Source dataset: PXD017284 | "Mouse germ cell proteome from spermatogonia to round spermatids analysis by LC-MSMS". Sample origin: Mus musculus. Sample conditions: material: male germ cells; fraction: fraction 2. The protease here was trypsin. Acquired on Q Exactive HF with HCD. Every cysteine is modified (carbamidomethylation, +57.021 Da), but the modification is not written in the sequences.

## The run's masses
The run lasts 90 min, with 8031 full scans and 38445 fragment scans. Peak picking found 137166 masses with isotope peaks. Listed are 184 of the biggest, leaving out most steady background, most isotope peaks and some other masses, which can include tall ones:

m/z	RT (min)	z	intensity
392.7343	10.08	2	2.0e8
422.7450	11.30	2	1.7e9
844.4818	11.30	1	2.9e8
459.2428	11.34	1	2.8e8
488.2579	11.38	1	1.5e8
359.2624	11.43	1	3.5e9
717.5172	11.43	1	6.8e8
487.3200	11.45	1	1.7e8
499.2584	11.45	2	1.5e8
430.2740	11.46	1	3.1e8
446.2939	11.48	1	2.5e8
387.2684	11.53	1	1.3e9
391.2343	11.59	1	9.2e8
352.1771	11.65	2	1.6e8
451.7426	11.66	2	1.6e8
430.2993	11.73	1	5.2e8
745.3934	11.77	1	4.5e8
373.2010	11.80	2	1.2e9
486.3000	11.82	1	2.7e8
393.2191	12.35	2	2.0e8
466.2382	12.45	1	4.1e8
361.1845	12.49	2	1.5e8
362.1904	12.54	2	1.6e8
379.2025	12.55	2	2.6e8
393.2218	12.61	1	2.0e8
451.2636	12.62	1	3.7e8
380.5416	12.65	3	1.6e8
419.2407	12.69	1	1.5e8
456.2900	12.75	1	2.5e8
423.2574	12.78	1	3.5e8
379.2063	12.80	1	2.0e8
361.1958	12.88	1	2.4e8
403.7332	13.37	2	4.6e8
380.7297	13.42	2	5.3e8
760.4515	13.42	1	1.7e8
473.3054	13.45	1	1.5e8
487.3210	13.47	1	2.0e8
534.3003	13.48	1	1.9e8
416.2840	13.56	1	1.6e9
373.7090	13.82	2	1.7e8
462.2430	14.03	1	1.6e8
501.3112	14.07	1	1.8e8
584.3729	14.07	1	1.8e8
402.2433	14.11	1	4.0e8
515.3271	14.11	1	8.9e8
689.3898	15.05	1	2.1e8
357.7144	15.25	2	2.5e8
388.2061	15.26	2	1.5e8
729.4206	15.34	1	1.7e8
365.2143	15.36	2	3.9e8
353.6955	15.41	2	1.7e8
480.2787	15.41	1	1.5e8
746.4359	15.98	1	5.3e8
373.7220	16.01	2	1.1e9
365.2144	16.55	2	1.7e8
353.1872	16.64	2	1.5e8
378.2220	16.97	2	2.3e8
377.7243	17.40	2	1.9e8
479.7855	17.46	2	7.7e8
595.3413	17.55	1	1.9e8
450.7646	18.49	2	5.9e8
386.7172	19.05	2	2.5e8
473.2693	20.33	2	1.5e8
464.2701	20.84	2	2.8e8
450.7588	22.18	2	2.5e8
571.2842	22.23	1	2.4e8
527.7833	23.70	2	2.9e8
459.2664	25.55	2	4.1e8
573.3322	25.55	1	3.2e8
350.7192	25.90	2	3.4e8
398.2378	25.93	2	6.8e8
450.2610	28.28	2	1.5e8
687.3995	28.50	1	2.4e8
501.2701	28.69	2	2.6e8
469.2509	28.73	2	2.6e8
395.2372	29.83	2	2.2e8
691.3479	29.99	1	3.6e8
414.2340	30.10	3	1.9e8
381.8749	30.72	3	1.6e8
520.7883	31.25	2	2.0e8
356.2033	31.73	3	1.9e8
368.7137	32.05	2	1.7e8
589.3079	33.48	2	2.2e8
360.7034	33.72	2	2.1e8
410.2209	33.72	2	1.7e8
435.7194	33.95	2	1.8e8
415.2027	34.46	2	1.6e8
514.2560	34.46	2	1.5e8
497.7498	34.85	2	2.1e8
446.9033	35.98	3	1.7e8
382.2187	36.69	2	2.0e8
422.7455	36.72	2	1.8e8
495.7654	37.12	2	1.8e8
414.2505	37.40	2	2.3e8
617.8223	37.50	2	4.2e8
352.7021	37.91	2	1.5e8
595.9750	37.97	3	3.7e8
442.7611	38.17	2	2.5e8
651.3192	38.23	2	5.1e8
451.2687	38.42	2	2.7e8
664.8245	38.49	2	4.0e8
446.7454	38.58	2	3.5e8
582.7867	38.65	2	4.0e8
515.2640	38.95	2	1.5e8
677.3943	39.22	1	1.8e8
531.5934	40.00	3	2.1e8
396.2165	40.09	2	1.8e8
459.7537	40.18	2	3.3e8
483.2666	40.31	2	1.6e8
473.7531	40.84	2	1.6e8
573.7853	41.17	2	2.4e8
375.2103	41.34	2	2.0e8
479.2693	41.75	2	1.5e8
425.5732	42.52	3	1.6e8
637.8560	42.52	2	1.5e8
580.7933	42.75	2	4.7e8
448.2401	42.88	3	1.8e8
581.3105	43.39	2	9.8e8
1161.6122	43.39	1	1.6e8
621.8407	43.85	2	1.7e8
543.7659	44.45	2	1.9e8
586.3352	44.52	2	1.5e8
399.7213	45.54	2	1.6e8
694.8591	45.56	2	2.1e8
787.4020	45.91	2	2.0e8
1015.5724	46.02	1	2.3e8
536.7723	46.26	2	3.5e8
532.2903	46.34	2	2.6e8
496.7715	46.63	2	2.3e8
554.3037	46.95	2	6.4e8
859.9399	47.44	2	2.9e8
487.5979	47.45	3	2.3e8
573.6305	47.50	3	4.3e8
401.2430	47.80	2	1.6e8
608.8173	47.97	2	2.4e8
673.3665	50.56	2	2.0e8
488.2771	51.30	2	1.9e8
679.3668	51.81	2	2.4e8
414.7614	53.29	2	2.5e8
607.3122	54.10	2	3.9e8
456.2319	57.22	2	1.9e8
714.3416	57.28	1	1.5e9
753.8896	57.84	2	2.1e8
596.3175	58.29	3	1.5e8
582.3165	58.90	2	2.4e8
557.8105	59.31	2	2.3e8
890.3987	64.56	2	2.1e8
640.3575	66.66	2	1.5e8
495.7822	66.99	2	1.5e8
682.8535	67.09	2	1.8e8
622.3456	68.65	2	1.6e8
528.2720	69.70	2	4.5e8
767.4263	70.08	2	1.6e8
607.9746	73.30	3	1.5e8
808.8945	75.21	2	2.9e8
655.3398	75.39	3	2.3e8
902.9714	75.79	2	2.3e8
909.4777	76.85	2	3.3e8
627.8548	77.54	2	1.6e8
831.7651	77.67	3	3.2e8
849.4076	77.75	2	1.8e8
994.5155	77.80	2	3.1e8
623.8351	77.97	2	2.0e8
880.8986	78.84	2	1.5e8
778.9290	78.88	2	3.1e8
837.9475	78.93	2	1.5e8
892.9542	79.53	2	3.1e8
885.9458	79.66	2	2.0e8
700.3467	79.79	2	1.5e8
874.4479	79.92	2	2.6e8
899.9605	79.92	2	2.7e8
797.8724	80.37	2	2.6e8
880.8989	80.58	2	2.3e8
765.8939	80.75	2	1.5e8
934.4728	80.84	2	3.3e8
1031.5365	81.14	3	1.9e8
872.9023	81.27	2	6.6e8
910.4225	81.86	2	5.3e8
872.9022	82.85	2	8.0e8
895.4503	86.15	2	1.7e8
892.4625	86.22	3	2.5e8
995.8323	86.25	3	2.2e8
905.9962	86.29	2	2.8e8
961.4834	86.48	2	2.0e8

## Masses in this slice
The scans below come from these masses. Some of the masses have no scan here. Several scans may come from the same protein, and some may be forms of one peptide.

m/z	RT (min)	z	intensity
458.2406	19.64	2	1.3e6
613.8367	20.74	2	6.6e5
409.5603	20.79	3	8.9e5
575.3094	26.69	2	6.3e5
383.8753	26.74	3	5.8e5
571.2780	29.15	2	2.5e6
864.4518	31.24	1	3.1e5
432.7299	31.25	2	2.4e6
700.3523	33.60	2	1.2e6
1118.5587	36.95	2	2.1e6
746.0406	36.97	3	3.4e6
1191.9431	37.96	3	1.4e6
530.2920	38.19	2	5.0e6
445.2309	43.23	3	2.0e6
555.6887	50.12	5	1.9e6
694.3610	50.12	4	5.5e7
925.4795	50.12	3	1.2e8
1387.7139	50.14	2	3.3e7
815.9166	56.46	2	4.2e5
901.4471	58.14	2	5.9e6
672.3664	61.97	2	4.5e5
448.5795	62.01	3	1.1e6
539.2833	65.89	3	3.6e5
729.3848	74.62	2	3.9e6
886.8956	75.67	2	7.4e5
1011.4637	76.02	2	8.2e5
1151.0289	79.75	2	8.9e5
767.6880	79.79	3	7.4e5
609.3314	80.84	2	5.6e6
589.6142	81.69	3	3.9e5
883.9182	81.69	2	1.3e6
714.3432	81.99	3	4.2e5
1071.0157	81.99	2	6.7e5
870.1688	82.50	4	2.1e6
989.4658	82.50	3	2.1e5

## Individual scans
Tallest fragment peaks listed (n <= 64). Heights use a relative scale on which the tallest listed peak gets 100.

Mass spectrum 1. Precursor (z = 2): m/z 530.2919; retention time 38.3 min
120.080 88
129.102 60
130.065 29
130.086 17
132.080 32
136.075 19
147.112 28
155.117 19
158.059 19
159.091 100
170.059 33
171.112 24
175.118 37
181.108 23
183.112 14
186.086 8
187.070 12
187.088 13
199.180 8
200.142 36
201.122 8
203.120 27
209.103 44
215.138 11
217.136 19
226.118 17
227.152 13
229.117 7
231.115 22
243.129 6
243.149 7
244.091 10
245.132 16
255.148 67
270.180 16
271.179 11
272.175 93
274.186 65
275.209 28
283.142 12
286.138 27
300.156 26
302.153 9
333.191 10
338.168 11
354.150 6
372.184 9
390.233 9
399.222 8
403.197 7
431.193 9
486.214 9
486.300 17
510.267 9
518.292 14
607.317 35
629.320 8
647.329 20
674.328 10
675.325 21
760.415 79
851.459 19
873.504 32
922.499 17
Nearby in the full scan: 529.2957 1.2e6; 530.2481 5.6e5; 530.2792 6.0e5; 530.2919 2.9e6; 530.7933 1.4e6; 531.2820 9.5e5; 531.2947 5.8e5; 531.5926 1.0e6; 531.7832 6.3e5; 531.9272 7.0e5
Peak labels:
| m/z | ion |
|---|---|
| 147.112 | y1 |
| 275.209 | y2 |
| 390.233 | y3 |
| 518.292 | y4 |
| 647.329 | y5 |
| 760.415 | y6 |
| 873.504 | y7 |
| 129.102 | y1-H2O |
| 130.086 | y1-NH3 |
| 629.320 | y5-H2O |
| 272.175 | a2 |
| 372.184 | internal-QDK |
| 159.091 | imm W |
First choice: WLLEQDKK - 99%
Protein: Pumilio homolog 3 (Pum3, Q8BKS9)

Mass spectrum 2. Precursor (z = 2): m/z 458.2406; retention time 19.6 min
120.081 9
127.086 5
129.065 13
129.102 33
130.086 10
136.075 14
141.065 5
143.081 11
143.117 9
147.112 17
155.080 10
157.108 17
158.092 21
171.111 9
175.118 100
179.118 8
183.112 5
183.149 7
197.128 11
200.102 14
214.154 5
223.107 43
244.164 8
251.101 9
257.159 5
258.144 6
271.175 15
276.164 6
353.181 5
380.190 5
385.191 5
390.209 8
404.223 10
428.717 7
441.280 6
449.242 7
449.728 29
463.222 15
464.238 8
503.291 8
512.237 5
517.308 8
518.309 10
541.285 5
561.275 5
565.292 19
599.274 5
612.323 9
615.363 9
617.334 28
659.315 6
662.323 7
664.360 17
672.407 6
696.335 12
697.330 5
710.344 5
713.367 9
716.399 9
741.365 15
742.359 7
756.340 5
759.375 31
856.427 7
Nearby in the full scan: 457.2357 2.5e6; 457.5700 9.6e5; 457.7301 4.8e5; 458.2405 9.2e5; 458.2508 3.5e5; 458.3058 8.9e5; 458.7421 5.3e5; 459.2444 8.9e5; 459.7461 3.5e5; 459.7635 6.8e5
Peak labels:
| m/z | ion |
|---|---|
| 175.118 | y1 |
| 561.275 | y4 |
| 662.323 | y5 |
| 759.375 | y6 |
| 380.190 | y6++ |
| 541.285 | b4 |
| 612.323 | b5 |
| 741.365 | b6 |
| 157.108 | y1-H2O |
| 158.092 | y1-NH3 |
| 713.367 | a6 |
| 449.728 | precursor-NH3++ |
First choice: RPTWAER - 99%
Protein: Dedicator of cytokinesis protein 6 (Dock6, Q8VDR9)

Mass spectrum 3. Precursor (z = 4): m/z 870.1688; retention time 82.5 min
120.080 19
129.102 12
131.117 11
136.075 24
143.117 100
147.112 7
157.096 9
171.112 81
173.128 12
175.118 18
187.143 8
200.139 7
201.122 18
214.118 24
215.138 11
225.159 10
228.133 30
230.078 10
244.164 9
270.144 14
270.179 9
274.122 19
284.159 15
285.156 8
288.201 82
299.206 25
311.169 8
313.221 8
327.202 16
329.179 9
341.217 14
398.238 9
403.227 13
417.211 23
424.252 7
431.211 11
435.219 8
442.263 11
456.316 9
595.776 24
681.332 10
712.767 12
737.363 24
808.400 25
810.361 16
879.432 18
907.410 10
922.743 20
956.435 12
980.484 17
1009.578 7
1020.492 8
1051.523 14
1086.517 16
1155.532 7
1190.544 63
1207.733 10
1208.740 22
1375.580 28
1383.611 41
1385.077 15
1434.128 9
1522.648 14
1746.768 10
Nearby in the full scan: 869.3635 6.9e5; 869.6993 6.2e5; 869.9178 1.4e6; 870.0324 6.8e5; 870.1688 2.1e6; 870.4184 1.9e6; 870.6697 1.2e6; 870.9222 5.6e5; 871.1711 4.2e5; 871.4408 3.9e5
Peak labels:
| m/z | ion |
|---|---|
| 175.118 | y1 |
| 288.201 | y2 |
| 403.227 | y3 |
| 810.361 | y6 |
| 1086.517 | y8 |
| 1375.580 | y10 |
| 1522.648 | y11 |
| 1155.532 | y18++ |
| 1383.611 | y22++ |
| 922.743 | y22+++ |
| 1434.128 | y23++ |
| 956.435 | y23+++ |
| 171.112 | b2 |
| 270.179 | b3 |
| 327.202 | b4 |
| 143.117 | a2 |
| 299.206 | a4 |
| 129.102 | internal-VG-CO |
| 157.096 | internal-VG |
| 173.128 | internal-SL-CO |
| 187.143 | internal-LT-CO |
| 201.122 | internal-SL |
| 214.118 | internal-VGG |
| 215.138 | internal-LT |
| 228.133 | internal-GGL |
| 341.217 | internal-GGLL |
| 120.080 | imm F |
| 136.075 | imm Y |
First choice: AVVGGLLTPEDDHSLLISHFCEYLEYDDIR isolated at M+1 - 99%
Protein: Nucleolar complex protein 4 homolog (Noc4l, Q8BHY2)

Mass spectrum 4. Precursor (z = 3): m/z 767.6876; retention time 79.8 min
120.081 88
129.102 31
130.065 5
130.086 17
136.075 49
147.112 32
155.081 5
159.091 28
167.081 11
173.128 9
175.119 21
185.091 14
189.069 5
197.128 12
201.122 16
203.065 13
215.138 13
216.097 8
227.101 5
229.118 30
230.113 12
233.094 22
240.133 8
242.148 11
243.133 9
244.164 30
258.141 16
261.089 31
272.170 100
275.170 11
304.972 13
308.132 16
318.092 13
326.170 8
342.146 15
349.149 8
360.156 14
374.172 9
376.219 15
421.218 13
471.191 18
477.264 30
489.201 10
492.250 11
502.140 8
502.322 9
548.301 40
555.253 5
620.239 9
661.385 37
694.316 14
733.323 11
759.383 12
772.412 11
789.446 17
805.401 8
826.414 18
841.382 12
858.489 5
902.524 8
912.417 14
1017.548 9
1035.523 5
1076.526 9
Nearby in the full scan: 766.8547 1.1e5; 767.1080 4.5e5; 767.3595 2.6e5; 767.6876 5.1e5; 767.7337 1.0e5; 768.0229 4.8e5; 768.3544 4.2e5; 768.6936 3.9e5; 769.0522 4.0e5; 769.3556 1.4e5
Peak labels:
| m/z | ion |
|---|---|
| 147.112 | y1 |
| 275.170 | y2 |
| 376.219 | y3 |
| 477.264 | y4 |
| 548.301 | y5 |
| 661.385 | y6 |
| 789.446 | y7 |
| 902.524 | y8 |
| 1017.548 | y9 |
| 261.089 | b2 |
| 360.156 | b3 |
| 489.201 | b4 |
| 620.239 | b5 |
| 733.323 | b6 |
| 129.102 | y1-H2O |
| 130.086 | y1-NH3 |
| 258.141 | y2-NH3 |
| 772.412 | y7-NH3 |
| 342.146 | b3-H2O |
| 471.191 | b4-H2O |
| 233.094 | a2 |
| 201.122 | internal-VE-CO |
| 203.065 | internal-SD |
| 229.118 | internal-VE |
| 230.113 | internal-TQ |
| 242.148 | internal-LQ |
| 318.092 | internal-SDD |
| 374.172 | internal-EML |
| 120.081 | imm F |
First choice: EMVEMLFSDDSDLQLATTQK - 99%
Protein: Importin subunit alpha-7 (Kpna6, O35345)

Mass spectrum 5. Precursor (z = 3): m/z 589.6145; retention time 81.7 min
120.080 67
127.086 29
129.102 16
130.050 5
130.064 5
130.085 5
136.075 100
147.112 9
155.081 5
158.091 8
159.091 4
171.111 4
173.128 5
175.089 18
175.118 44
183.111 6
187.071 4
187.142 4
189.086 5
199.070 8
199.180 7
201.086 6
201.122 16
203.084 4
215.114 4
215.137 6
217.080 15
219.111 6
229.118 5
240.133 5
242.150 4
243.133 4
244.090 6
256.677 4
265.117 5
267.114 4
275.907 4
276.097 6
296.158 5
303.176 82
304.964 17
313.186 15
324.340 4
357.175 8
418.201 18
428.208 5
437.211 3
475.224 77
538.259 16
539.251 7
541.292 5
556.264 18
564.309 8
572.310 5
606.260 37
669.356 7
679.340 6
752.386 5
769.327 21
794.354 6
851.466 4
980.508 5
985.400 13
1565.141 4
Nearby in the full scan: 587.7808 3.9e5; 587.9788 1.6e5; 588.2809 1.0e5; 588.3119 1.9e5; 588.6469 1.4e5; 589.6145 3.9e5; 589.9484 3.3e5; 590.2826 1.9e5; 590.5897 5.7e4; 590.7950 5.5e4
Peak labels:
| m/z | ion |
|---|---|
| 175.118 | y1 |
| 303.176 | y3 |
| 418.201 | y4 |
| 475.224 | y5 |
| 606.260 | y6 |
| 769.327 | y7 |
| 985.400 | y9 |
| 313.186 | b3 |
| 556.264 | b5 |
| 669.356 | b6 |
| 158.091 | y1-NH3 |
| 215.114 | y2-NH3 |
| 296.158 | b3-NH3 |
| 538.259 | b5-H2O |
| 851.466 | b8-H2O |
| 980.508 | b9-H2O |
| 173.128 | internal-LS-CO |
| 183.111 | internal-LS-H2O |
| 187.071 | internal-N[Deamidated]A |
| 189.086 | internal-SE-CO |
| 199.070 | internal-SE-H2O |
| 201.122 | internal-LS |
| 217.080 | internal-SE |
| 229.118 | internal-DL |
| 242.150 | internal-LQ |
| 244.090 | internal-QD |
| 357.175 | internal-LQD |
| 136.075 | imm Y |
First choice: QALQDLLSEYMGN[Deamidated]AGR - 99%
Protein: Catenin alpha-1 (Ctnna1, P26231)

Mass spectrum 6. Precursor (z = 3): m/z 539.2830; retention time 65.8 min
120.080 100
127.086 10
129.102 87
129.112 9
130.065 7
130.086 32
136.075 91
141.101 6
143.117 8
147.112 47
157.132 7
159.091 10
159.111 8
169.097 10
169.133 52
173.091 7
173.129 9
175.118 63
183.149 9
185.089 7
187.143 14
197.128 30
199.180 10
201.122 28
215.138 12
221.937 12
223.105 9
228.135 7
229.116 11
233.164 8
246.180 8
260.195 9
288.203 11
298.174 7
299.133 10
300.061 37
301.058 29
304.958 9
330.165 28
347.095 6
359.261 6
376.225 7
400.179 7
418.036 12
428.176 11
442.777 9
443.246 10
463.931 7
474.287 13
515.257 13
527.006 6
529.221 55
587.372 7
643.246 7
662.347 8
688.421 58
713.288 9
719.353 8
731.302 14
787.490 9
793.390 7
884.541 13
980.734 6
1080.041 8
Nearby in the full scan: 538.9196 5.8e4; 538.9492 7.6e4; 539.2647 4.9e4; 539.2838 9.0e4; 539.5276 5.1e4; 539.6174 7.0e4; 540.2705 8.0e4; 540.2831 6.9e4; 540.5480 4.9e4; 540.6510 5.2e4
Peak labels:
| m/z | ion |
|---|---|
| 147.112 | y1 |
| 246.180 | y2 |
| 359.261 | y3 |
| 474.287 | y4 |
| 587.372 | y5 |
| 688.421 | y6 |
| 787.490 | y7 |
| 884.541 | y8 |
| 442.777 | y8++ |
| 400.179 | b4 |
| 529.221 | b5 |
| 731.302 | b7 |
| 129.102 | y1-H2O |
| 130.086 | y1-NH3 |
| 643.246 | b6-NH3 |
| 713.288 | b7-H2O |
| 298.174 | internal-PVT |
| 299.133 | internal-PSN |
| 330.165 | internal-TID |
| 428.176 | internal-PSNE |
| 443.246 | internal-TIDL |
First choice: TPSNEMAPVTIDLVK isolated at M+1 - 99%
Protein: PAX3- and PAX7-binding protein 1 (Paxbp1, P58501)

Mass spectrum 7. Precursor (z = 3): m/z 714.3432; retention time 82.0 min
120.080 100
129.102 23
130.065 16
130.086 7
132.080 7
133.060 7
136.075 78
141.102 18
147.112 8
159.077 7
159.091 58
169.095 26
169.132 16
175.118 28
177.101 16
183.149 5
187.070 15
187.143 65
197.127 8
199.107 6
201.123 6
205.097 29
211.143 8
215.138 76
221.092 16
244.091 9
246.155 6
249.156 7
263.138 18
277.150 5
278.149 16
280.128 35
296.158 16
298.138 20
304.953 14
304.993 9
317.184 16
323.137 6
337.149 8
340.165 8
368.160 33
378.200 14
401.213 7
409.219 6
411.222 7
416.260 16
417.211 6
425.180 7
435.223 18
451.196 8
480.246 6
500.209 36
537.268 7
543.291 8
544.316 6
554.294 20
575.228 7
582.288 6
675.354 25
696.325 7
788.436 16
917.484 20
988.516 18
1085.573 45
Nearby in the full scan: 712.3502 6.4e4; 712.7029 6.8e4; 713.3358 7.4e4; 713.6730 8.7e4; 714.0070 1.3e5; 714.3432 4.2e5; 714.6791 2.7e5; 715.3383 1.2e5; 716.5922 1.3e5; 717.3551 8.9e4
Peak labels:
| m/z | ion |
|---|---|
| 175.118 | y1 |
| 246.155 | y2 |
| 416.260 | y4 |
| 544.316 | y5 |
| 675.354 | y6 |
| 788.436 | y7 |
| 917.484 | y8 |
| 988.516 | y9 |
| 1085.573 | y10 |
| 543.291 | y10++ |
| 575.228 | b6 |
| 278.149 | internal-PPT-H2O |
| 280.128 | internal-PAE-H2O |
| 296.158 | internal-PPT |
| 298.138 | internal-PAE |
| 411.222 | internal-PAEL |
| 159.091 | imm W |
First choice: ETGESAPPTWPAELMQGLAR - 99%
Protein: Suppressor of fused homolog (Sufu, Q9Z0P7)

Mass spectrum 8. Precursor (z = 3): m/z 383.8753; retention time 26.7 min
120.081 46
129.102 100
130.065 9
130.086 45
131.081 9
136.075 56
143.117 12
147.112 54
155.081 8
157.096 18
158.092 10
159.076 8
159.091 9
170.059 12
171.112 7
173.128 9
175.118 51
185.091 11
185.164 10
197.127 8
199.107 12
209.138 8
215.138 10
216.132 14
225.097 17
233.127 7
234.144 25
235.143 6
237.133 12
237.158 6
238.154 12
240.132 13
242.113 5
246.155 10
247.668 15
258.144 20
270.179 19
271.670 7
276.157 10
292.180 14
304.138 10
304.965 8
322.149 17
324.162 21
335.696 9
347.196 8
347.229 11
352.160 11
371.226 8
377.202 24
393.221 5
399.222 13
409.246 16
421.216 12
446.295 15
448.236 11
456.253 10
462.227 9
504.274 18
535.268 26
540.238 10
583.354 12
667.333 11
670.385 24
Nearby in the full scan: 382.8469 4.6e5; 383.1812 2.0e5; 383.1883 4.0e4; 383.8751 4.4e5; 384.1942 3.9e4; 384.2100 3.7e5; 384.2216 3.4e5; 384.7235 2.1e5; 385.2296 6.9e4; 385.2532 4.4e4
Peak labels:
| m/z | ion |
|---|---|
| 147.112 | y1 |
| 276.157 | y2 |
| 377.202 | y3 |
| 448.236 | y4 |
| 535.268 | y5 |
| 371.226 | b3 |
| 129.102 | y1-H2O |
| 130.086 | y1-NH3 |
| 258.144 | y2-H2O |
| 130.065 | y2-NH3++ |
| 234.144 | b4-NH3++ |
First choice: LKELMSATEK - 99%
Protein: Centrosomal protein of 131 kDa (Cep131, Q62036)

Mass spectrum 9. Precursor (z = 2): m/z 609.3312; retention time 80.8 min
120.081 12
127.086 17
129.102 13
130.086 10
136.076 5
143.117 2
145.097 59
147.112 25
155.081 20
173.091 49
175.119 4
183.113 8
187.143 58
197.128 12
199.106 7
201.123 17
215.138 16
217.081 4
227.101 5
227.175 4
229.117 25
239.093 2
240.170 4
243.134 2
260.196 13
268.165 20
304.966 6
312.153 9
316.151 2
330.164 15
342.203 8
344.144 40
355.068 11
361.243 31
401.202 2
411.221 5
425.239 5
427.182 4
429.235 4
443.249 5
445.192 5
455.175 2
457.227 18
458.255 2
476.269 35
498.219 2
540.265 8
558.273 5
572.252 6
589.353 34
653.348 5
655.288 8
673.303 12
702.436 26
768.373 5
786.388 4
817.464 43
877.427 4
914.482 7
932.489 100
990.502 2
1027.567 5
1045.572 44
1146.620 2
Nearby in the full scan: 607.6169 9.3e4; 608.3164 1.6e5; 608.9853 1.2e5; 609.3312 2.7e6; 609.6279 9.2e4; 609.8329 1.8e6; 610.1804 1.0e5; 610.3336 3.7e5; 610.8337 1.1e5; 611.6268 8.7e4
Peak labels:
| m/z | ion |
|---|---|
| 147.112 | y1 |
| 260.196 | y2 |
| 361.243 | y3 |
| 476.269 | y4 |
| 589.353 | y5 |
| 702.436 | y6 |
| 817.464 | y7 |
| 932.489 | y8 |
| 1045.572 | y9 |
| 1146.620 | y10 |
| 173.091 | b2 |
| 401.202 | b4 |
| 129.102 | y1-H2O |
| 130.086 | y1-NH3 |
| 458.255 | y4-H2O |
| 914.482 | y8-H2O |
| 1027.567 | y9-H2O |
| 155.081 | b2-H2O |
| 268.165 | b3-H2O |
| 498.219 | b5-H2O |
| 145.097 | a2 |
| 187.143 | internal-TL-CO |
| 197.128 | internal-TL-H2O |
| 201.123 | internal-LD-CO |
| 215.138 | internal-TL |
| 217.081 | internal-DT |
| 227.175 | internal-LL |
| 229.117 | internal-LD |
| 312.153 | internal-TLD-H2O |
| 330.164 | internal-TLD |
| 342.203 | internal-DLL |
| 344.144 | internal-LDD |
| 443.249 | internal-LLDT |
| 445.192 | internal-TLDD |
| 457.227 | internal-LDDL |
First choice: ATLDDLLDTLK - 99%
Protein: Centrosomal protein of 131 kDa (Cep131, Q62036)

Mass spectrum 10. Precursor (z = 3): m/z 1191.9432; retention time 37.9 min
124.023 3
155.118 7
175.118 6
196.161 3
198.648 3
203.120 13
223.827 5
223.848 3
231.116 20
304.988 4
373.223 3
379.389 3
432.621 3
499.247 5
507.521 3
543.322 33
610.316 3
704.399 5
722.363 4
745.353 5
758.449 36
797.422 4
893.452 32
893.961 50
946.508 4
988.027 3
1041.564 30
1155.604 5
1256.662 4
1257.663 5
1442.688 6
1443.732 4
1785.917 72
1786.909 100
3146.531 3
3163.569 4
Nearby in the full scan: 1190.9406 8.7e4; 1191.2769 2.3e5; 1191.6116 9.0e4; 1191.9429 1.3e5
Peak labels: no ion series assigned
First choice: unassigned

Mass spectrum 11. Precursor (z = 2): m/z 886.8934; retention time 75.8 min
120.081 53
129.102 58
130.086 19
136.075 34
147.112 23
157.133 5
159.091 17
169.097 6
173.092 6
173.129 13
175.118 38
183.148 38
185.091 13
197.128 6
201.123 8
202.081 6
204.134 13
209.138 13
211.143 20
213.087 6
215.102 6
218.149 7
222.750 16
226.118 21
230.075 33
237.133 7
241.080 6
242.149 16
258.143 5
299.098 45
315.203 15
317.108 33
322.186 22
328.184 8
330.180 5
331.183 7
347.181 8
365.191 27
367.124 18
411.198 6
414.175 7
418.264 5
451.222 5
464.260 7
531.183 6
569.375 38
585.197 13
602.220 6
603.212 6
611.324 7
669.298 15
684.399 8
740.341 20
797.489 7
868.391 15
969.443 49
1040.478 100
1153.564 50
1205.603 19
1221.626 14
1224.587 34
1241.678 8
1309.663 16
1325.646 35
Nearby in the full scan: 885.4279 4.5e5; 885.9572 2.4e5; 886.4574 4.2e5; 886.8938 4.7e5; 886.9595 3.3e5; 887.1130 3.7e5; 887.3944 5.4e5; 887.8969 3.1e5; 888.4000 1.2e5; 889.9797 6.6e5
Peak labels:
| m/z | ion |
|---|---|
| 175.118 | y1 |
| 322.186 | y2 |
| 451.222 | y3 |
| 669.298 | y5 |
| 740.341 | y6 |
| 868.391 | y7 |
| 969.443 | y8 |
| 1040.478 | y9 |
| 1153.564 | y10 |
| 1224.587 | y11 |
| 1325.646 | y12 |
| 230.075 | b2 |
| 317.108 | b3 |
| 299.098 | b3-H2O |
| 531.183 | b5-H2O |
| 602.220 | b6-H2O |
| 603.212 | b6-NH3 |
| 202.081 | a2 |
| 173.092 | internal-TA |
| 120.081 | imm F |
First choice: DNSMTAIATQASMEFR - 99%
Protein: a variant or close relative of Ral GTPase-activating protein subunit beta (Ralgapb, Q8BQZ4)

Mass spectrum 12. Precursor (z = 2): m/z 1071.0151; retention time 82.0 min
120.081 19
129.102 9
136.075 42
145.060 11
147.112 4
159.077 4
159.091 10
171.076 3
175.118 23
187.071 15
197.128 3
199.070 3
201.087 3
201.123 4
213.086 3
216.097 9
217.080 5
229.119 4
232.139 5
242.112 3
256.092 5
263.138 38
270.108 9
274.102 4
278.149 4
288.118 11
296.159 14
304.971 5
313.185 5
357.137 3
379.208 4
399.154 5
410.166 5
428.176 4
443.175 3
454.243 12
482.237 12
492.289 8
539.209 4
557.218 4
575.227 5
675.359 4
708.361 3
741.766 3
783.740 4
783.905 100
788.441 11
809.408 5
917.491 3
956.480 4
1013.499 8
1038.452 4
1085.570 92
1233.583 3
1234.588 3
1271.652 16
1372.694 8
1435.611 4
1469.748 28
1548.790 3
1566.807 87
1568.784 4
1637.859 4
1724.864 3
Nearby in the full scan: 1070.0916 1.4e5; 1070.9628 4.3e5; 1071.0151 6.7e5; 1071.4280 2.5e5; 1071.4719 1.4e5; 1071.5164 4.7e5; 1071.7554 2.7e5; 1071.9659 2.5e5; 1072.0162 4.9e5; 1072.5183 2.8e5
Same neutral mass as scan 7, at another charge and at about the same time. Recurring here: scan 7's b6, y1, y6, y7, y8 and y10.
Peak labels:
| m/z | ion |
|---|---|
| 175.118 | y1 |
| 675.359 | y6 |
| 788.441 | y7 |
| 917.491 | y8 |
| 1085.570 | y10 |
| 1271.652 | y11 |
| 1372.694 | y12 |
| 1469.748 | y13 |
| 1566.807 | y14 |
| 783.905 | y14++ |
| 1724.864 | y16 |
| 288.118 | b3 |
| 575.227 | b6 |
| 1548.790 | y14-H2O |
| 213.086 | b2-H2O |
| 270.108 | b3-H2O |
| 399.154 | b4-H2O |
| 557.218 | b6-H2O |
| 1038.452 | b10-H2O |
| 159.077 | internal-TG |
| 187.071 | internal-GE |
| 199.070 | internal-ES-H2O |
| 201.087 | internal-AE |
| 217.080 | internal-ES |
| 256.092 | internal-GES-H2O |
| 274.102 | internal-GES |
| 278.149 | internal-PPT-H2O |
| 296.159 | internal-PPT |
| 482.237 | internal-PPTW |
| 159.091 | imm W |
First choice: ETGESAPPTWPAELMQGLAR - 99%
Protein: Suppressor of fused homolog (Sufu, Q9Z0P7)

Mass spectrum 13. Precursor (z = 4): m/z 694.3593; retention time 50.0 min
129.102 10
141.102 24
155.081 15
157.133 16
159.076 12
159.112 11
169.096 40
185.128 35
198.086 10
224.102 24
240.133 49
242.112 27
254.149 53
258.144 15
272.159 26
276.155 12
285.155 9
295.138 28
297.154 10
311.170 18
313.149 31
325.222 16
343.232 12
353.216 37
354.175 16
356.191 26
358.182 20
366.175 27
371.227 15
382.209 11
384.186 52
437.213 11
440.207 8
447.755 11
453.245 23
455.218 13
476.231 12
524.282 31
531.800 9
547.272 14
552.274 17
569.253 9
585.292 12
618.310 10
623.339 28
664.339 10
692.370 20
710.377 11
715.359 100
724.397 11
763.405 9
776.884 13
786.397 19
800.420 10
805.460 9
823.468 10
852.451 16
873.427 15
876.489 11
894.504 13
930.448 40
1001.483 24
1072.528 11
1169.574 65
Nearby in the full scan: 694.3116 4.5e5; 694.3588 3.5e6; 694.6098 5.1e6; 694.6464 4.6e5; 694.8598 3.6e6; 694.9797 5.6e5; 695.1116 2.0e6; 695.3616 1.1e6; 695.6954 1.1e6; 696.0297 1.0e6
Peak labels:
| m/z | ion |
|---|---|
| 276.155 | y2 |
| 476.231 | y4 |
| 547.272 | y5 |
| 618.310 | y6 |
| 715.359 | y7 |
| 358.182 | y7++ |
| 786.397 | y8 |
| 873.427 | y9 |
| 437.213 | y9++ |
| 930.448 | y10 |
| 1001.483 | y11 |
| 1072.528 | y12 |
| 1169.574 | y13 |
| 585.292 | y13++ |
| 776.884 | y18++ |
| 185.128 | b2 |
| 272.159 | b3 |
| 371.227 | b4 |
| 724.397 | b9 |
| 823.468 | b10 |
| 894.504 | b11 |
| 129.102 | y1-H2O |
| 258.144 | y2-H2O |
| 254.149 | b3-H2O |
| 353.216 | b4-H2O |
| 805.460 | b10-H2O |
| 876.489 | b11-H2O |
| 157.133 | a2 |
| 343.232 | a4 |
| 141.102 | internal-PA-CO |
| 155.081 | internal-PG |
| 159.076 | internal-AS |
| 169.096 | internal-PA |
| 224.102 | internal-PGS-H2O |
| 240.133 | internal-AAP |
| 242.112 | internal-PGS |
| 285.155 | internal-GGAV |
| 297.154 | internal-AAPG |
| 311.170 | internal-AAPA |
| 313.149 | internal-APGS |
| 354.175 | internal-PAGGA |
| 384.186 | internal-PGSAA |
| 453.245 | internal-PAGGAV |
| 569.253 | internal-PAAAEE |
First choice: LASVPAGGAVAVSAAPGSAAPAAGSAPAAAEEK - 99%
Protein: Large ribosomal subunit protein P2 (Rplp2, P99027)

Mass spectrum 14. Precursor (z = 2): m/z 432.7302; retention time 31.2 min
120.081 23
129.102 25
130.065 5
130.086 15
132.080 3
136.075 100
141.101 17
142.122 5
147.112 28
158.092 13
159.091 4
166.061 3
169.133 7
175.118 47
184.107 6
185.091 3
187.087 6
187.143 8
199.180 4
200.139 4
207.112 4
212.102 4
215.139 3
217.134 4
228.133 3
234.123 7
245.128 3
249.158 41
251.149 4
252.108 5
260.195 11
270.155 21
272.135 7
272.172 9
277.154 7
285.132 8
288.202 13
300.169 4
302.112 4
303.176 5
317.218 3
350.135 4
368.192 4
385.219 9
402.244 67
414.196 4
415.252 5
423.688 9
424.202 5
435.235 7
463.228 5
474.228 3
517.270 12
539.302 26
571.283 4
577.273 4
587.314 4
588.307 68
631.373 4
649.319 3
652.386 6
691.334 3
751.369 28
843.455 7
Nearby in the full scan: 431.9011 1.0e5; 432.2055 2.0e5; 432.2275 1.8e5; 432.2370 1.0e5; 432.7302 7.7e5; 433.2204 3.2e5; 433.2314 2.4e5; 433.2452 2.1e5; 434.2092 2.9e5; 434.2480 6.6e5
Peak labels:
| m/z | ion |
|---|---|
| 175.118 | y1 |
| 402.244 | y3 |
| 517.270 | y4 |
| 588.307 | y5 |
| 751.369 | y6 |
| 277.154 | b2 |
| 158.092 | y1-NH3 |
| 272.135 | y2-NH3 |
| 385.219 | y3-NH3 |
| 571.283 | y5-NH3 |
| 249.158 | a2 |
| 200.139 | internal-LN-CO |
| 228.133 | internal-LN |
| 350.135 | internal-YAD |
| 414.196 | internal-ADLN |
| 136.075 | imm Y |
First choice: LYADLNR - 99%
Protein: Protein O-mannosyl-transferase TMTC4 (Tmtc4, Q8BG19)

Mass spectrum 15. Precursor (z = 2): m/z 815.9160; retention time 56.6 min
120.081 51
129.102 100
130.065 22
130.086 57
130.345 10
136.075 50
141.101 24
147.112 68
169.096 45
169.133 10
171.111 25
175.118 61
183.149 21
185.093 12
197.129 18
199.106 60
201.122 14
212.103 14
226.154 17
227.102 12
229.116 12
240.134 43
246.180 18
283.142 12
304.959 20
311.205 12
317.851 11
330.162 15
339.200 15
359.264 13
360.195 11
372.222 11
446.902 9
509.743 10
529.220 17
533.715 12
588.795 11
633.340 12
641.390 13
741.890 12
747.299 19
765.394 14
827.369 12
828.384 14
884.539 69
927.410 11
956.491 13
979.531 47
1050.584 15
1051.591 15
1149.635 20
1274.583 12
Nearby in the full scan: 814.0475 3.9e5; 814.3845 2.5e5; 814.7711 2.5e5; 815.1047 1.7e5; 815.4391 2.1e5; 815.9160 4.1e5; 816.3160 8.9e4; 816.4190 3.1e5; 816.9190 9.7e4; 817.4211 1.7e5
Peak labels:
| m/z | ion |
|---|---|
| 147.112 | y1 |
| 246.180 | y2 |
| 359.264 | y3 |
| 884.539 | y8 |
| 765.394 | y14++ |
| 199.106 | b2 |
| 529.220 | b5 |
| 747.299 | b7 |
| 129.102 | y1-H2O |
| 130.086 | y1-NH3 |
| 171.111 | a2 |
| 330.162 | internal-TID |
First choice: TPSNEM[Oxidation]APVTIDLVK - 99%
Protein: PAX3- and PAX7-binding protein 1 (Paxbp1, P58501)

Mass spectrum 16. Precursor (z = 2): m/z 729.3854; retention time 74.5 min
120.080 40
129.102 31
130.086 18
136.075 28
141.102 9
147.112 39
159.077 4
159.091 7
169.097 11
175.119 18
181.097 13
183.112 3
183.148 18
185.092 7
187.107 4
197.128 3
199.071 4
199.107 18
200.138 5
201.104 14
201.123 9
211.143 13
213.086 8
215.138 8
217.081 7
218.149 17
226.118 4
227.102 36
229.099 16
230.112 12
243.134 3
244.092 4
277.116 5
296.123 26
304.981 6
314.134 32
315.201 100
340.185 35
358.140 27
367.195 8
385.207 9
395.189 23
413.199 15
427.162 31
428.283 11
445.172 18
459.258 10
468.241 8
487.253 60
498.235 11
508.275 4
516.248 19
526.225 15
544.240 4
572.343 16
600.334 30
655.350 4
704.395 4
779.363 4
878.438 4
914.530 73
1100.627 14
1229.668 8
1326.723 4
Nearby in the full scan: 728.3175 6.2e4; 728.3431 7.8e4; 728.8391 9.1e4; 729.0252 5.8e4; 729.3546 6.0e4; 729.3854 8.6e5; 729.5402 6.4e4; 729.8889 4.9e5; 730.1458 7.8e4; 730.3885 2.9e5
Peak labels:
| m/z | ion |
|---|---|
| 147.112 | y1 |
| 218.149 | y2 |
| 315.201 | y3 |
| 428.283 | y4 |
| 704.395 | y6 |
| 914.530 | y8 |
| 1100.627 | y10 |
| 1229.668 | y11 |
| 1326.723 | y12 |
| 229.099 | b2 |
| 358.140 | b3 |
| 445.172 | b4 |
| 544.240 | b5 |
| 129.102 | y1-H2O |
| 130.086 | y1-NH3 |
| 200.138 | y2-H2O |
| 201.123 | y2-NH3 |
| 655.350 | y12-NH3++ |
| 427.162 | b4-H2O |
| 526.225 | b5-H2O |
| 201.104 | a2 |
| 516.248 | a5 |
| 141.102 | internal-PA-CO |
| 169.097 | internal-PA |
| 183.148 | internal-PL-CO |
| 187.107 | internal-SV |
| 197.128 | internal-VP |
| 199.071 | internal-ES-H2O |
| 199.107 | internal-PE-CO |
| 211.143 | internal-PL |
| 215.138 | internal-LE-CO |
| 217.081 | internal-ES |
| 227.102 | internal-PE |
| 243.134 | internal-LE |
| 277.116 | internal-EF |
| 296.123 | internal-PES-H2O |
| 314.134 | internal-PES |
| 340.185 | internal-PLE |
| 413.199 | internal-PESV |
| 487.253 | internal-PLEF |
| 600.334 | internal-PLEFI |
| 120.080 | imm F |
First choice: MPESVPLEFIPAK - 99%
Protein: Nucleolar complex protein 4 homolog (Noc4l, Q8BHY2)

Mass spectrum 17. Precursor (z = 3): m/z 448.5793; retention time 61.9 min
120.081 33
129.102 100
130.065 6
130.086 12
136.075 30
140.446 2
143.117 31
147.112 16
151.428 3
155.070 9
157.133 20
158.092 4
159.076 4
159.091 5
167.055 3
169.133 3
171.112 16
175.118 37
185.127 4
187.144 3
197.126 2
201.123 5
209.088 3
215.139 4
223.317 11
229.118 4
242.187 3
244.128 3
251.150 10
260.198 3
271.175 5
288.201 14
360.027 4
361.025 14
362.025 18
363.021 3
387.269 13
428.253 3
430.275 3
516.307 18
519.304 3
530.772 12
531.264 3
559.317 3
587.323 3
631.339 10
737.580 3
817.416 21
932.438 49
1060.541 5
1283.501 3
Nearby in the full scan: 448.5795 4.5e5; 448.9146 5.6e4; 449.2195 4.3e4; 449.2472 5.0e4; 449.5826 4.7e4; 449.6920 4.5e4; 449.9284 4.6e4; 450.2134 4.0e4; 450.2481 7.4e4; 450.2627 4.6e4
Peak labels:
| m/z | ion |
|---|---|
| 175.118 | y1 |
| 288.201 | y2 |
| 387.269 | y3 |
| 516.307 | y4 |
| 631.339 | y5 |
| 817.416 | y6 |
| 932.438 | y7 |
| 1060.541 | y8 |
| 530.772 | y8++ |
| 171.112 | b2 |
| 158.092 | y1-NH3 |
| 271.175 | y2-NH3 |
| 143.117 | a2 |
| 157.133 | internal-AL-CO |
| 185.127 | internal-AL |
| 201.123 | internal-EV-CO |
| 229.118 | internal-EV |
| 242.187 | internal-LK |
| 244.128 | internal-KD |
| 159.091 | imm W |
First choice: VALKDWDEVIR - 99%
Protein: snRNA-activating protein complex subunit 1 (Snapc1, Q8K0S9)

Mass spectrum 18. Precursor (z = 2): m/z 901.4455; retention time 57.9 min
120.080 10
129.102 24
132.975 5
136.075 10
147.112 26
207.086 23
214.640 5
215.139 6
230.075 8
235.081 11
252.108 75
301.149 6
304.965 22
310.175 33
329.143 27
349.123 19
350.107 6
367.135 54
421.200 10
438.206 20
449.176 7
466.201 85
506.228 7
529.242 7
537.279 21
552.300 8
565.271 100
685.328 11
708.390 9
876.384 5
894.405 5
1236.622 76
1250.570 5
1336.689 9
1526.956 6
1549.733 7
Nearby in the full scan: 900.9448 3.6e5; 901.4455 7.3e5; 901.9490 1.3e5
Peak labels:
| m/z | ion |
|---|---|
| 147.112 | y1 |
| 310.175 | y2 |
| 552.300 | y4 |
| 708.390 | y6 |
| 1236.622 | y11 |
| 252.108 | b2 |
| 367.135 | b3 |
| 466.201 | b4 |
| 565.271 | b5 |
| 894.405 | b8 |
| 129.102 | y1-H2O |
| 235.081 | b2-NH3 |
| 349.123 | b3-H2O |
| 350.107 | b3-NH3 |
| 449.176 | b4-NH3 |
| 438.206 | a4 |
| 537.279 | a5 |
| 230.075 | internal-ND |
| 329.143 | internal-NDV |
| 529.242 | internal-PTMAQ |
| 136.075 | imm Y |
First choice: HNDVVPTMAQGVIEYK isolated at M+1 - 95% or HNDVVPTMAQGVLEYK isolated at M+1 - 5%
Leucine and isoleucine cannot be told apart here.
Protein: [Pyruvate dehydrogenase (acetyl-transferring)] kinase isozyme 3, mitochondrial (Pdk3, Q922H2) (or a close relative)

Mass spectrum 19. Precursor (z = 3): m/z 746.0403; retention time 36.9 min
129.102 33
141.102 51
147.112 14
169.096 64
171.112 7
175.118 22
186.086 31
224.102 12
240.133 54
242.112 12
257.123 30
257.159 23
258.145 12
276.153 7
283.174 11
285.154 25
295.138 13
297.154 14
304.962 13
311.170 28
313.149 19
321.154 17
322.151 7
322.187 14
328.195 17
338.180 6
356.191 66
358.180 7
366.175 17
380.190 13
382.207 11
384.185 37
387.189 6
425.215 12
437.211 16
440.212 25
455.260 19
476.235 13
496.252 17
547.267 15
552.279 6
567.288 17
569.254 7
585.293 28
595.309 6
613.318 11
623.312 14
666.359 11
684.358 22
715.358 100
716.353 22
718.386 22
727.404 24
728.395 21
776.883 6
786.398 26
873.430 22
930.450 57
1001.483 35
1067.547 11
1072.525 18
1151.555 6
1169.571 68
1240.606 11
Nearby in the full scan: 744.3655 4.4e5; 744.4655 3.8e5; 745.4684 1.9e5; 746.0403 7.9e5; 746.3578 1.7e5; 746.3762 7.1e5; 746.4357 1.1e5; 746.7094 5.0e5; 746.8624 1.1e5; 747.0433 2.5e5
Compared with scan 13, this peptide measures about 538.31 Da lighter. Shared peaks include scan 13's y9, y9++, y10, y11, y12, y13, y13++ and y18++. Shifted by that mass: scan 13's b9 to 186.086 (b3 here), b10 to 285.154 (b4 here), b11 to 356.191 (b5 here).
Peak labels:
| m/z | ion |
|---|---|
| 147.112 | y1 |
| 276.153 | y2 |
| 476.235 | y4 |
| 547.267 | y5 |
| 715.358 | y7 |
| 358.180 | y7++ |
| 786.398 | y8 |
| 873.430 | y9 |
| 437.211 | y9++ |
| 930.450 | y10 |
| 1001.483 | y11 |
| 1072.525 | y12 |
| 1169.571 | y13 |
| 585.293 | y13++ |
| 1240.606 | y14 |
| 776.883 | y18++ |
| 186.086 | b3 |
| 285.154 | b4 |
| 356.191 | b5 |
| 455.260 | b6 |
| 613.318 | b8 |
| 684.358 | b9 |
| 1067.547 | b14 |
| 129.102 | y1-H2O |
| 258.145 | y2-H2O |
| 387.189 | y3-H2O |
| 1151.555 | y13-H2O |
| 338.180 | b5-H2O |
| 595.309 | b8-H2O |
| 666.359 | b9-H2O |
| 257.159 | a4 |
| 328.195 | a5 |
| 141.102 | internal-AP-CO |
| 169.096 | internal-AP |
| 171.112 | internal-AV |
| 224.102 | internal-PGS-H2O |
| 240.133 | internal-AAP |
| 242.112 | internal-PGS |
| 297.154 | internal-AAPG |
| 311.170 | internal-AAPA |
| 313.149 | internal-APGS |
| 384.185 | internal-PGSAA |
| 440.212 | internal-PAAAE |
| 569.254 | internal-PAAAEE |
First choice: GGAVAVSAAPGSAAPAAGSAPAAAEEK - 99%
Protein: Large ribosomal subunit protein P2 (Rplp2, P99027)

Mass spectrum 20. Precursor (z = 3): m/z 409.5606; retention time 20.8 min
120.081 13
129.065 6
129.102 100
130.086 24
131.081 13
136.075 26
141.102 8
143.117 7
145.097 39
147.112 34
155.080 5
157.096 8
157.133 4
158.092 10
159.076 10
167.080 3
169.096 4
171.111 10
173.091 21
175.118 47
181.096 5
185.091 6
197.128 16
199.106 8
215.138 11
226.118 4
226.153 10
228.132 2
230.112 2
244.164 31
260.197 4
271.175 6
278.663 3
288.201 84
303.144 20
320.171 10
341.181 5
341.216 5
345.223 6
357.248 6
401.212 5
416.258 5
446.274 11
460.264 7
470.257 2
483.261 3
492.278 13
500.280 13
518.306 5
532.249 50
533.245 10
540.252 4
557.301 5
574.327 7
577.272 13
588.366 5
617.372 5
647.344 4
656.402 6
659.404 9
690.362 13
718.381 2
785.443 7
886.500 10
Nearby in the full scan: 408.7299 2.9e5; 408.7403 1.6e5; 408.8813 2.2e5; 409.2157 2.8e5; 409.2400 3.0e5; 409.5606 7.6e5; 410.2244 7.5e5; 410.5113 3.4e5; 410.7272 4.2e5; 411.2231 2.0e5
Peak labels:
| m/z | ion |
|---|---|
| 147.112 | y1 |
| 260.197 | y2 |
| 357.248 | y3 |
| 656.402 | y6 |
| 785.443 | y7 |
| 886.500 | y8 |
| 492.278 | y9++ |
| 173.091 | b2 |
| 341.181 | b4 |
| 129.102 | y1-H2O |
| 130.086 | y1-NH3 |
| 155.080 | b2-H2O |
| 226.118 | b3-H2O |
| 145.097 | a2 |
First choice: TAAPTEGKNPLK - 99%
Protein: RNA-binding protein 15 (Rbm15, Q0VBL3)

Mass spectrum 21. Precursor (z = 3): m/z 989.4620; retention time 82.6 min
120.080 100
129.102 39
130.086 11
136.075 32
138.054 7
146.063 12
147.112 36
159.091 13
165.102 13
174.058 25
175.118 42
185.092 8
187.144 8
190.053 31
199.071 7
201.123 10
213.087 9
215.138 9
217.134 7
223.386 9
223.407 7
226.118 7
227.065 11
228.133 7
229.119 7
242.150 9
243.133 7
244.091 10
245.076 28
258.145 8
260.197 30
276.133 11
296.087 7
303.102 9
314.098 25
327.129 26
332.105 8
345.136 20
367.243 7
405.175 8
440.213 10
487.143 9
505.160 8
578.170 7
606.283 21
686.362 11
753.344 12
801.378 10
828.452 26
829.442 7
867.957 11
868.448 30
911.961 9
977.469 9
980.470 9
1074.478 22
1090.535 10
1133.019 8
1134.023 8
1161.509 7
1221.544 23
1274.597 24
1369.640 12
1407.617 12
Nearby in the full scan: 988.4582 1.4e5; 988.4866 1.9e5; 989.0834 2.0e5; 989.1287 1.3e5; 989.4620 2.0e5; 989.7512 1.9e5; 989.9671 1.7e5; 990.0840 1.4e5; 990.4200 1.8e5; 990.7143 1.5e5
Peak labels: no ion series assigned
First choice: unidentified

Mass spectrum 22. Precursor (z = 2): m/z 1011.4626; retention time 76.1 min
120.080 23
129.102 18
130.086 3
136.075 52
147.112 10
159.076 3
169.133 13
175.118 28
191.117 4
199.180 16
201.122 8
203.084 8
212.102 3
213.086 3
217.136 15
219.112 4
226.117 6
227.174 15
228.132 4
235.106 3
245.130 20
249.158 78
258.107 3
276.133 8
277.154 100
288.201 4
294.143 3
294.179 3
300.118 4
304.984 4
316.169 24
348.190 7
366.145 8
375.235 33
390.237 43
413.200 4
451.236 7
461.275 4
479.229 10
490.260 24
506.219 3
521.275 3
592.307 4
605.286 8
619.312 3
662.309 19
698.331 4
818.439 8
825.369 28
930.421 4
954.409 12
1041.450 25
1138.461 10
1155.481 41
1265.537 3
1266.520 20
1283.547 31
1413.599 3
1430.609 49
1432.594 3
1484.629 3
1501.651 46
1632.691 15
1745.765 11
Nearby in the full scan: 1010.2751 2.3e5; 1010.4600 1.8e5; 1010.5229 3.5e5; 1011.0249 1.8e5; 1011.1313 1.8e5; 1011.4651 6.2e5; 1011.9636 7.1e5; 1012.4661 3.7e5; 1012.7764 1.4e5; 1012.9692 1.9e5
Peak labels:
| m/z | ion |
|---|---|
| 175.118 | y1 |
| 288.201 | y2 |
| 375.235 | y3 |
| 490.260 | y4 |
| 605.286 | y5 |
| 662.309 | y6 |
| 825.369 | y7 |
| 954.409 | y8 |
| 1041.450 | y9 |
| 1155.481 | y10 |
| 1283.547 | y11 |
| 1430.609 | y12 |
| 1501.651 | y13 |
| 1632.691 | y14 |
| 1745.765 | y15 |
| 277.154 | b2 |
| 390.237 | b3 |
| 521.275 | b4 |
| 592.307 | b5 |
| 1138.461 | y10-NH3 |
| 1265.537 | y11-H2O |
| 1266.520 | y11-NH3 |
| 1413.599 | y12-NH3 |
| 1484.629 | y13-NH3 |
| 249.158 | a2 |
| 191.117 | internal-AF-CO |
| 199.180 | internal-IL-CO |
| 201.122 | internal-SI |
| 203.084 | internal-MA |
| 217.136 | internal-LM-CO |
| 219.112 | internal-AF |
| 227.174 | internal-IL |
| 245.130 | internal-LM |
| 276.133 | internal-FQ |
| 316.169 | internal-LMA |
| 120.080 | imm F |
| 136.075 | imm Y |
First choice: YILMAFQNSEYGDDSIR - 99%
Protein: PAX3- and PAX7-binding protein 1 (Paxbp1, P58501)

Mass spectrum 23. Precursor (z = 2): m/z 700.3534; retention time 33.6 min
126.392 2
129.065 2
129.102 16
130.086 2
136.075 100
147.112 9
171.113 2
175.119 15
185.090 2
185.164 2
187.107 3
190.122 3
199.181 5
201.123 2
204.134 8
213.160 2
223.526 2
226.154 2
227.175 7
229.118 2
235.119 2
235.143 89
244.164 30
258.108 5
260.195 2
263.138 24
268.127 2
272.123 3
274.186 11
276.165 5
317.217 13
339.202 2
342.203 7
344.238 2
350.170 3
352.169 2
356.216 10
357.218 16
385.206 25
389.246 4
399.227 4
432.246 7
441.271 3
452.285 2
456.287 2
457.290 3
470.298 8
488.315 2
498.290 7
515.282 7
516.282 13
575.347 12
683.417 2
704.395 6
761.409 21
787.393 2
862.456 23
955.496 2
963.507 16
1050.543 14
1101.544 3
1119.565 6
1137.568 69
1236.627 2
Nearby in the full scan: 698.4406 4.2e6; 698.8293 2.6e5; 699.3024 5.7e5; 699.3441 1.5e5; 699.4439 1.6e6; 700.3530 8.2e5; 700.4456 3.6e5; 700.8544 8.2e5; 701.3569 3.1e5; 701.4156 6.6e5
Peak labels:
| m/z | ion |
|---|---|
| 175.119 | y1 |
| 276.165 | y2 |
| 389.246 | y3 |
| 488.315 | y4 |
| 575.347 | y5 |
| 704.395 | y6 |
| 761.409 | y7 |
| 862.456 | y8 |
| 963.507 | y9 |
| 1050.543 | y10 |
| 1137.568 | y11 |
| 1236.627 | y12 |
| 263.138 | b2 |
| 350.170 | b3 |
| 1119.565 | y11-H2O |
| 235.143 | a2 |
| 185.164 | internal-VI-CO |
| 187.107 | internal-VS |
| 213.160 | internal-VI |
| 136.075 | imm Y |
First choice: YVSSTTGESVITR - 99%
Protein: Importin subunit alpha-7 (Kpna6, O35345)

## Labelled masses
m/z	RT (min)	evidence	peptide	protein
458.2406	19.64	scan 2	RPTWAER	Dock6
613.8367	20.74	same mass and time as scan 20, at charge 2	TAAPTEGKNPLK	Rbm15
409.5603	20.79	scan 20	TAAPTEGKNPLK	Rbm15
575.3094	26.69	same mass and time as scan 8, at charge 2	LKELMSATEK	Cep131
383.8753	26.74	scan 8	LKELMSATEK	Cep131
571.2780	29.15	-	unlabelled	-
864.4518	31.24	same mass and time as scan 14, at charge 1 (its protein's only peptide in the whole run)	LYADLNR	Tmtc4 (rests on one peptide)
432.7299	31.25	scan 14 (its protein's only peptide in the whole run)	LYADLNR	Tmtc4 (rests on one peptide)
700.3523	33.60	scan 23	YVSSTTGESVITR	Kpna6
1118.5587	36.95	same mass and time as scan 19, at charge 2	GGAVAVSAAPGSAAPAAGSAPAAAEEK	Rplp2
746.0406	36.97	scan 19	GGAVAVSAAPGSAAPAAGSAPAAAEEK	Rplp2
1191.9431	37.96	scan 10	unlabelled	-
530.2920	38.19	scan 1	WLLEQDKK	Pum3
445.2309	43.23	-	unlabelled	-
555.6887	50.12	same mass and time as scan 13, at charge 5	LASVPAGGAVAVSAAPGSAAPAAGSAPAAAEEK	Rplp2
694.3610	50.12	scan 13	LASVPAGGAVAVSAAPGSAAPAAGSAPAAAEEK	Rplp2
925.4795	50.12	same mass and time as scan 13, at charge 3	LASVPAGGAVAVSAAPGSAAPAAGSAPAAAEEK	Rplp2
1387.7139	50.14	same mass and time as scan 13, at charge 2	LASVPAGGAVAVSAAPGSAAPAAGSAPAAAEEK	Rplp2
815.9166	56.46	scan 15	TPSNEM[Oxidation]APVTIDLVK	Paxbp1
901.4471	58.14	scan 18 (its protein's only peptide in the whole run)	HNDVVPTMAQGVIEYK isolated at M+1	Pdk3 (or a close relative) (rests on one peptide)
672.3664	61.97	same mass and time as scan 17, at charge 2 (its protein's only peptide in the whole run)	VALKDWDEVIR	Snapc1 (rests on one peptide)
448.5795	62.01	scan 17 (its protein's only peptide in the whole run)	VALKDWDEVIR	Snapc1 (rests on one peptide)
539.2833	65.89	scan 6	TPSNEMAPVTIDLVK isolated at M+1	Paxbp1
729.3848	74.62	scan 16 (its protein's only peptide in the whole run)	MPESVPLEFIPAK	Noc4l (rests on one peptide)
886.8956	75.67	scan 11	DNSMTAIATQASMEFR	a variant or close relative of Ralgapb
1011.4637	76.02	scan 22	YILMAFQNSEYGDDSIR	Paxbp1
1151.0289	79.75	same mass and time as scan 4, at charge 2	EMVEMLFSDDSDLQLATTQK	Kpna6
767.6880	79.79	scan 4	EMVEMLFSDDSDLQLATTQK	Kpna6
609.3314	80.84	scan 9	ATLDDLLDTLK	Cep131
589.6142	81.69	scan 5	QALQDLLSEYMGN[Deamidated]AGR	Ctnna1
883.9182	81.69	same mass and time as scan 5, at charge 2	QALQDLLSEYMGN[Deamidated]AGR	Ctnna1
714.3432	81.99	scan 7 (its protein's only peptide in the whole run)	ETGESAPPTWPAELMQGLAR	Sufu (rests on one peptide)
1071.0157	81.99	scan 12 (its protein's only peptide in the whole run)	ETGESAPPTWPAELMQGLAR	Sufu (rests on one peptide)
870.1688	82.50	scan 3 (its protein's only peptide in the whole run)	AVVGGLLTPEDDHSLLISHFCEYLEYDDIR isolated at M+1	Noc4l (rests on one peptide)
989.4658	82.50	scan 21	unlabelled	-

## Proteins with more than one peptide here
- Scans 3 and 16: 2 peptides of Nucleolar complex protein 4 homolog (Noc4l, Q8BHY2). These scans cover residues 152-181 and 487-499 of its 516 residues.
- Scans 4 and 23: 2 peptides of Importin subunit alpha-7 (Kpna6, O35345). These scans cover residues 71-103 of its 536 residues.
- Scans 6, 15 and 22: 2 peptides of PAX3- and PAX7-binding protein 1 (Paxbp1, P58501). These scans cover residues 380-394 and 809-825 of its 919 residues.
- Scans 8 and 9: 2 peptides of Centrosomal protein of 131 kDa (Cep131, Q62036). These scans cover residues 440-450 and 657-666 of its 1060 residues.
- Scans 13 and 19: 2 peptides of Large ribosomal subunit protein P2 (Rplp2, P99027). These scans cover residues 62-94 of its 115 residues.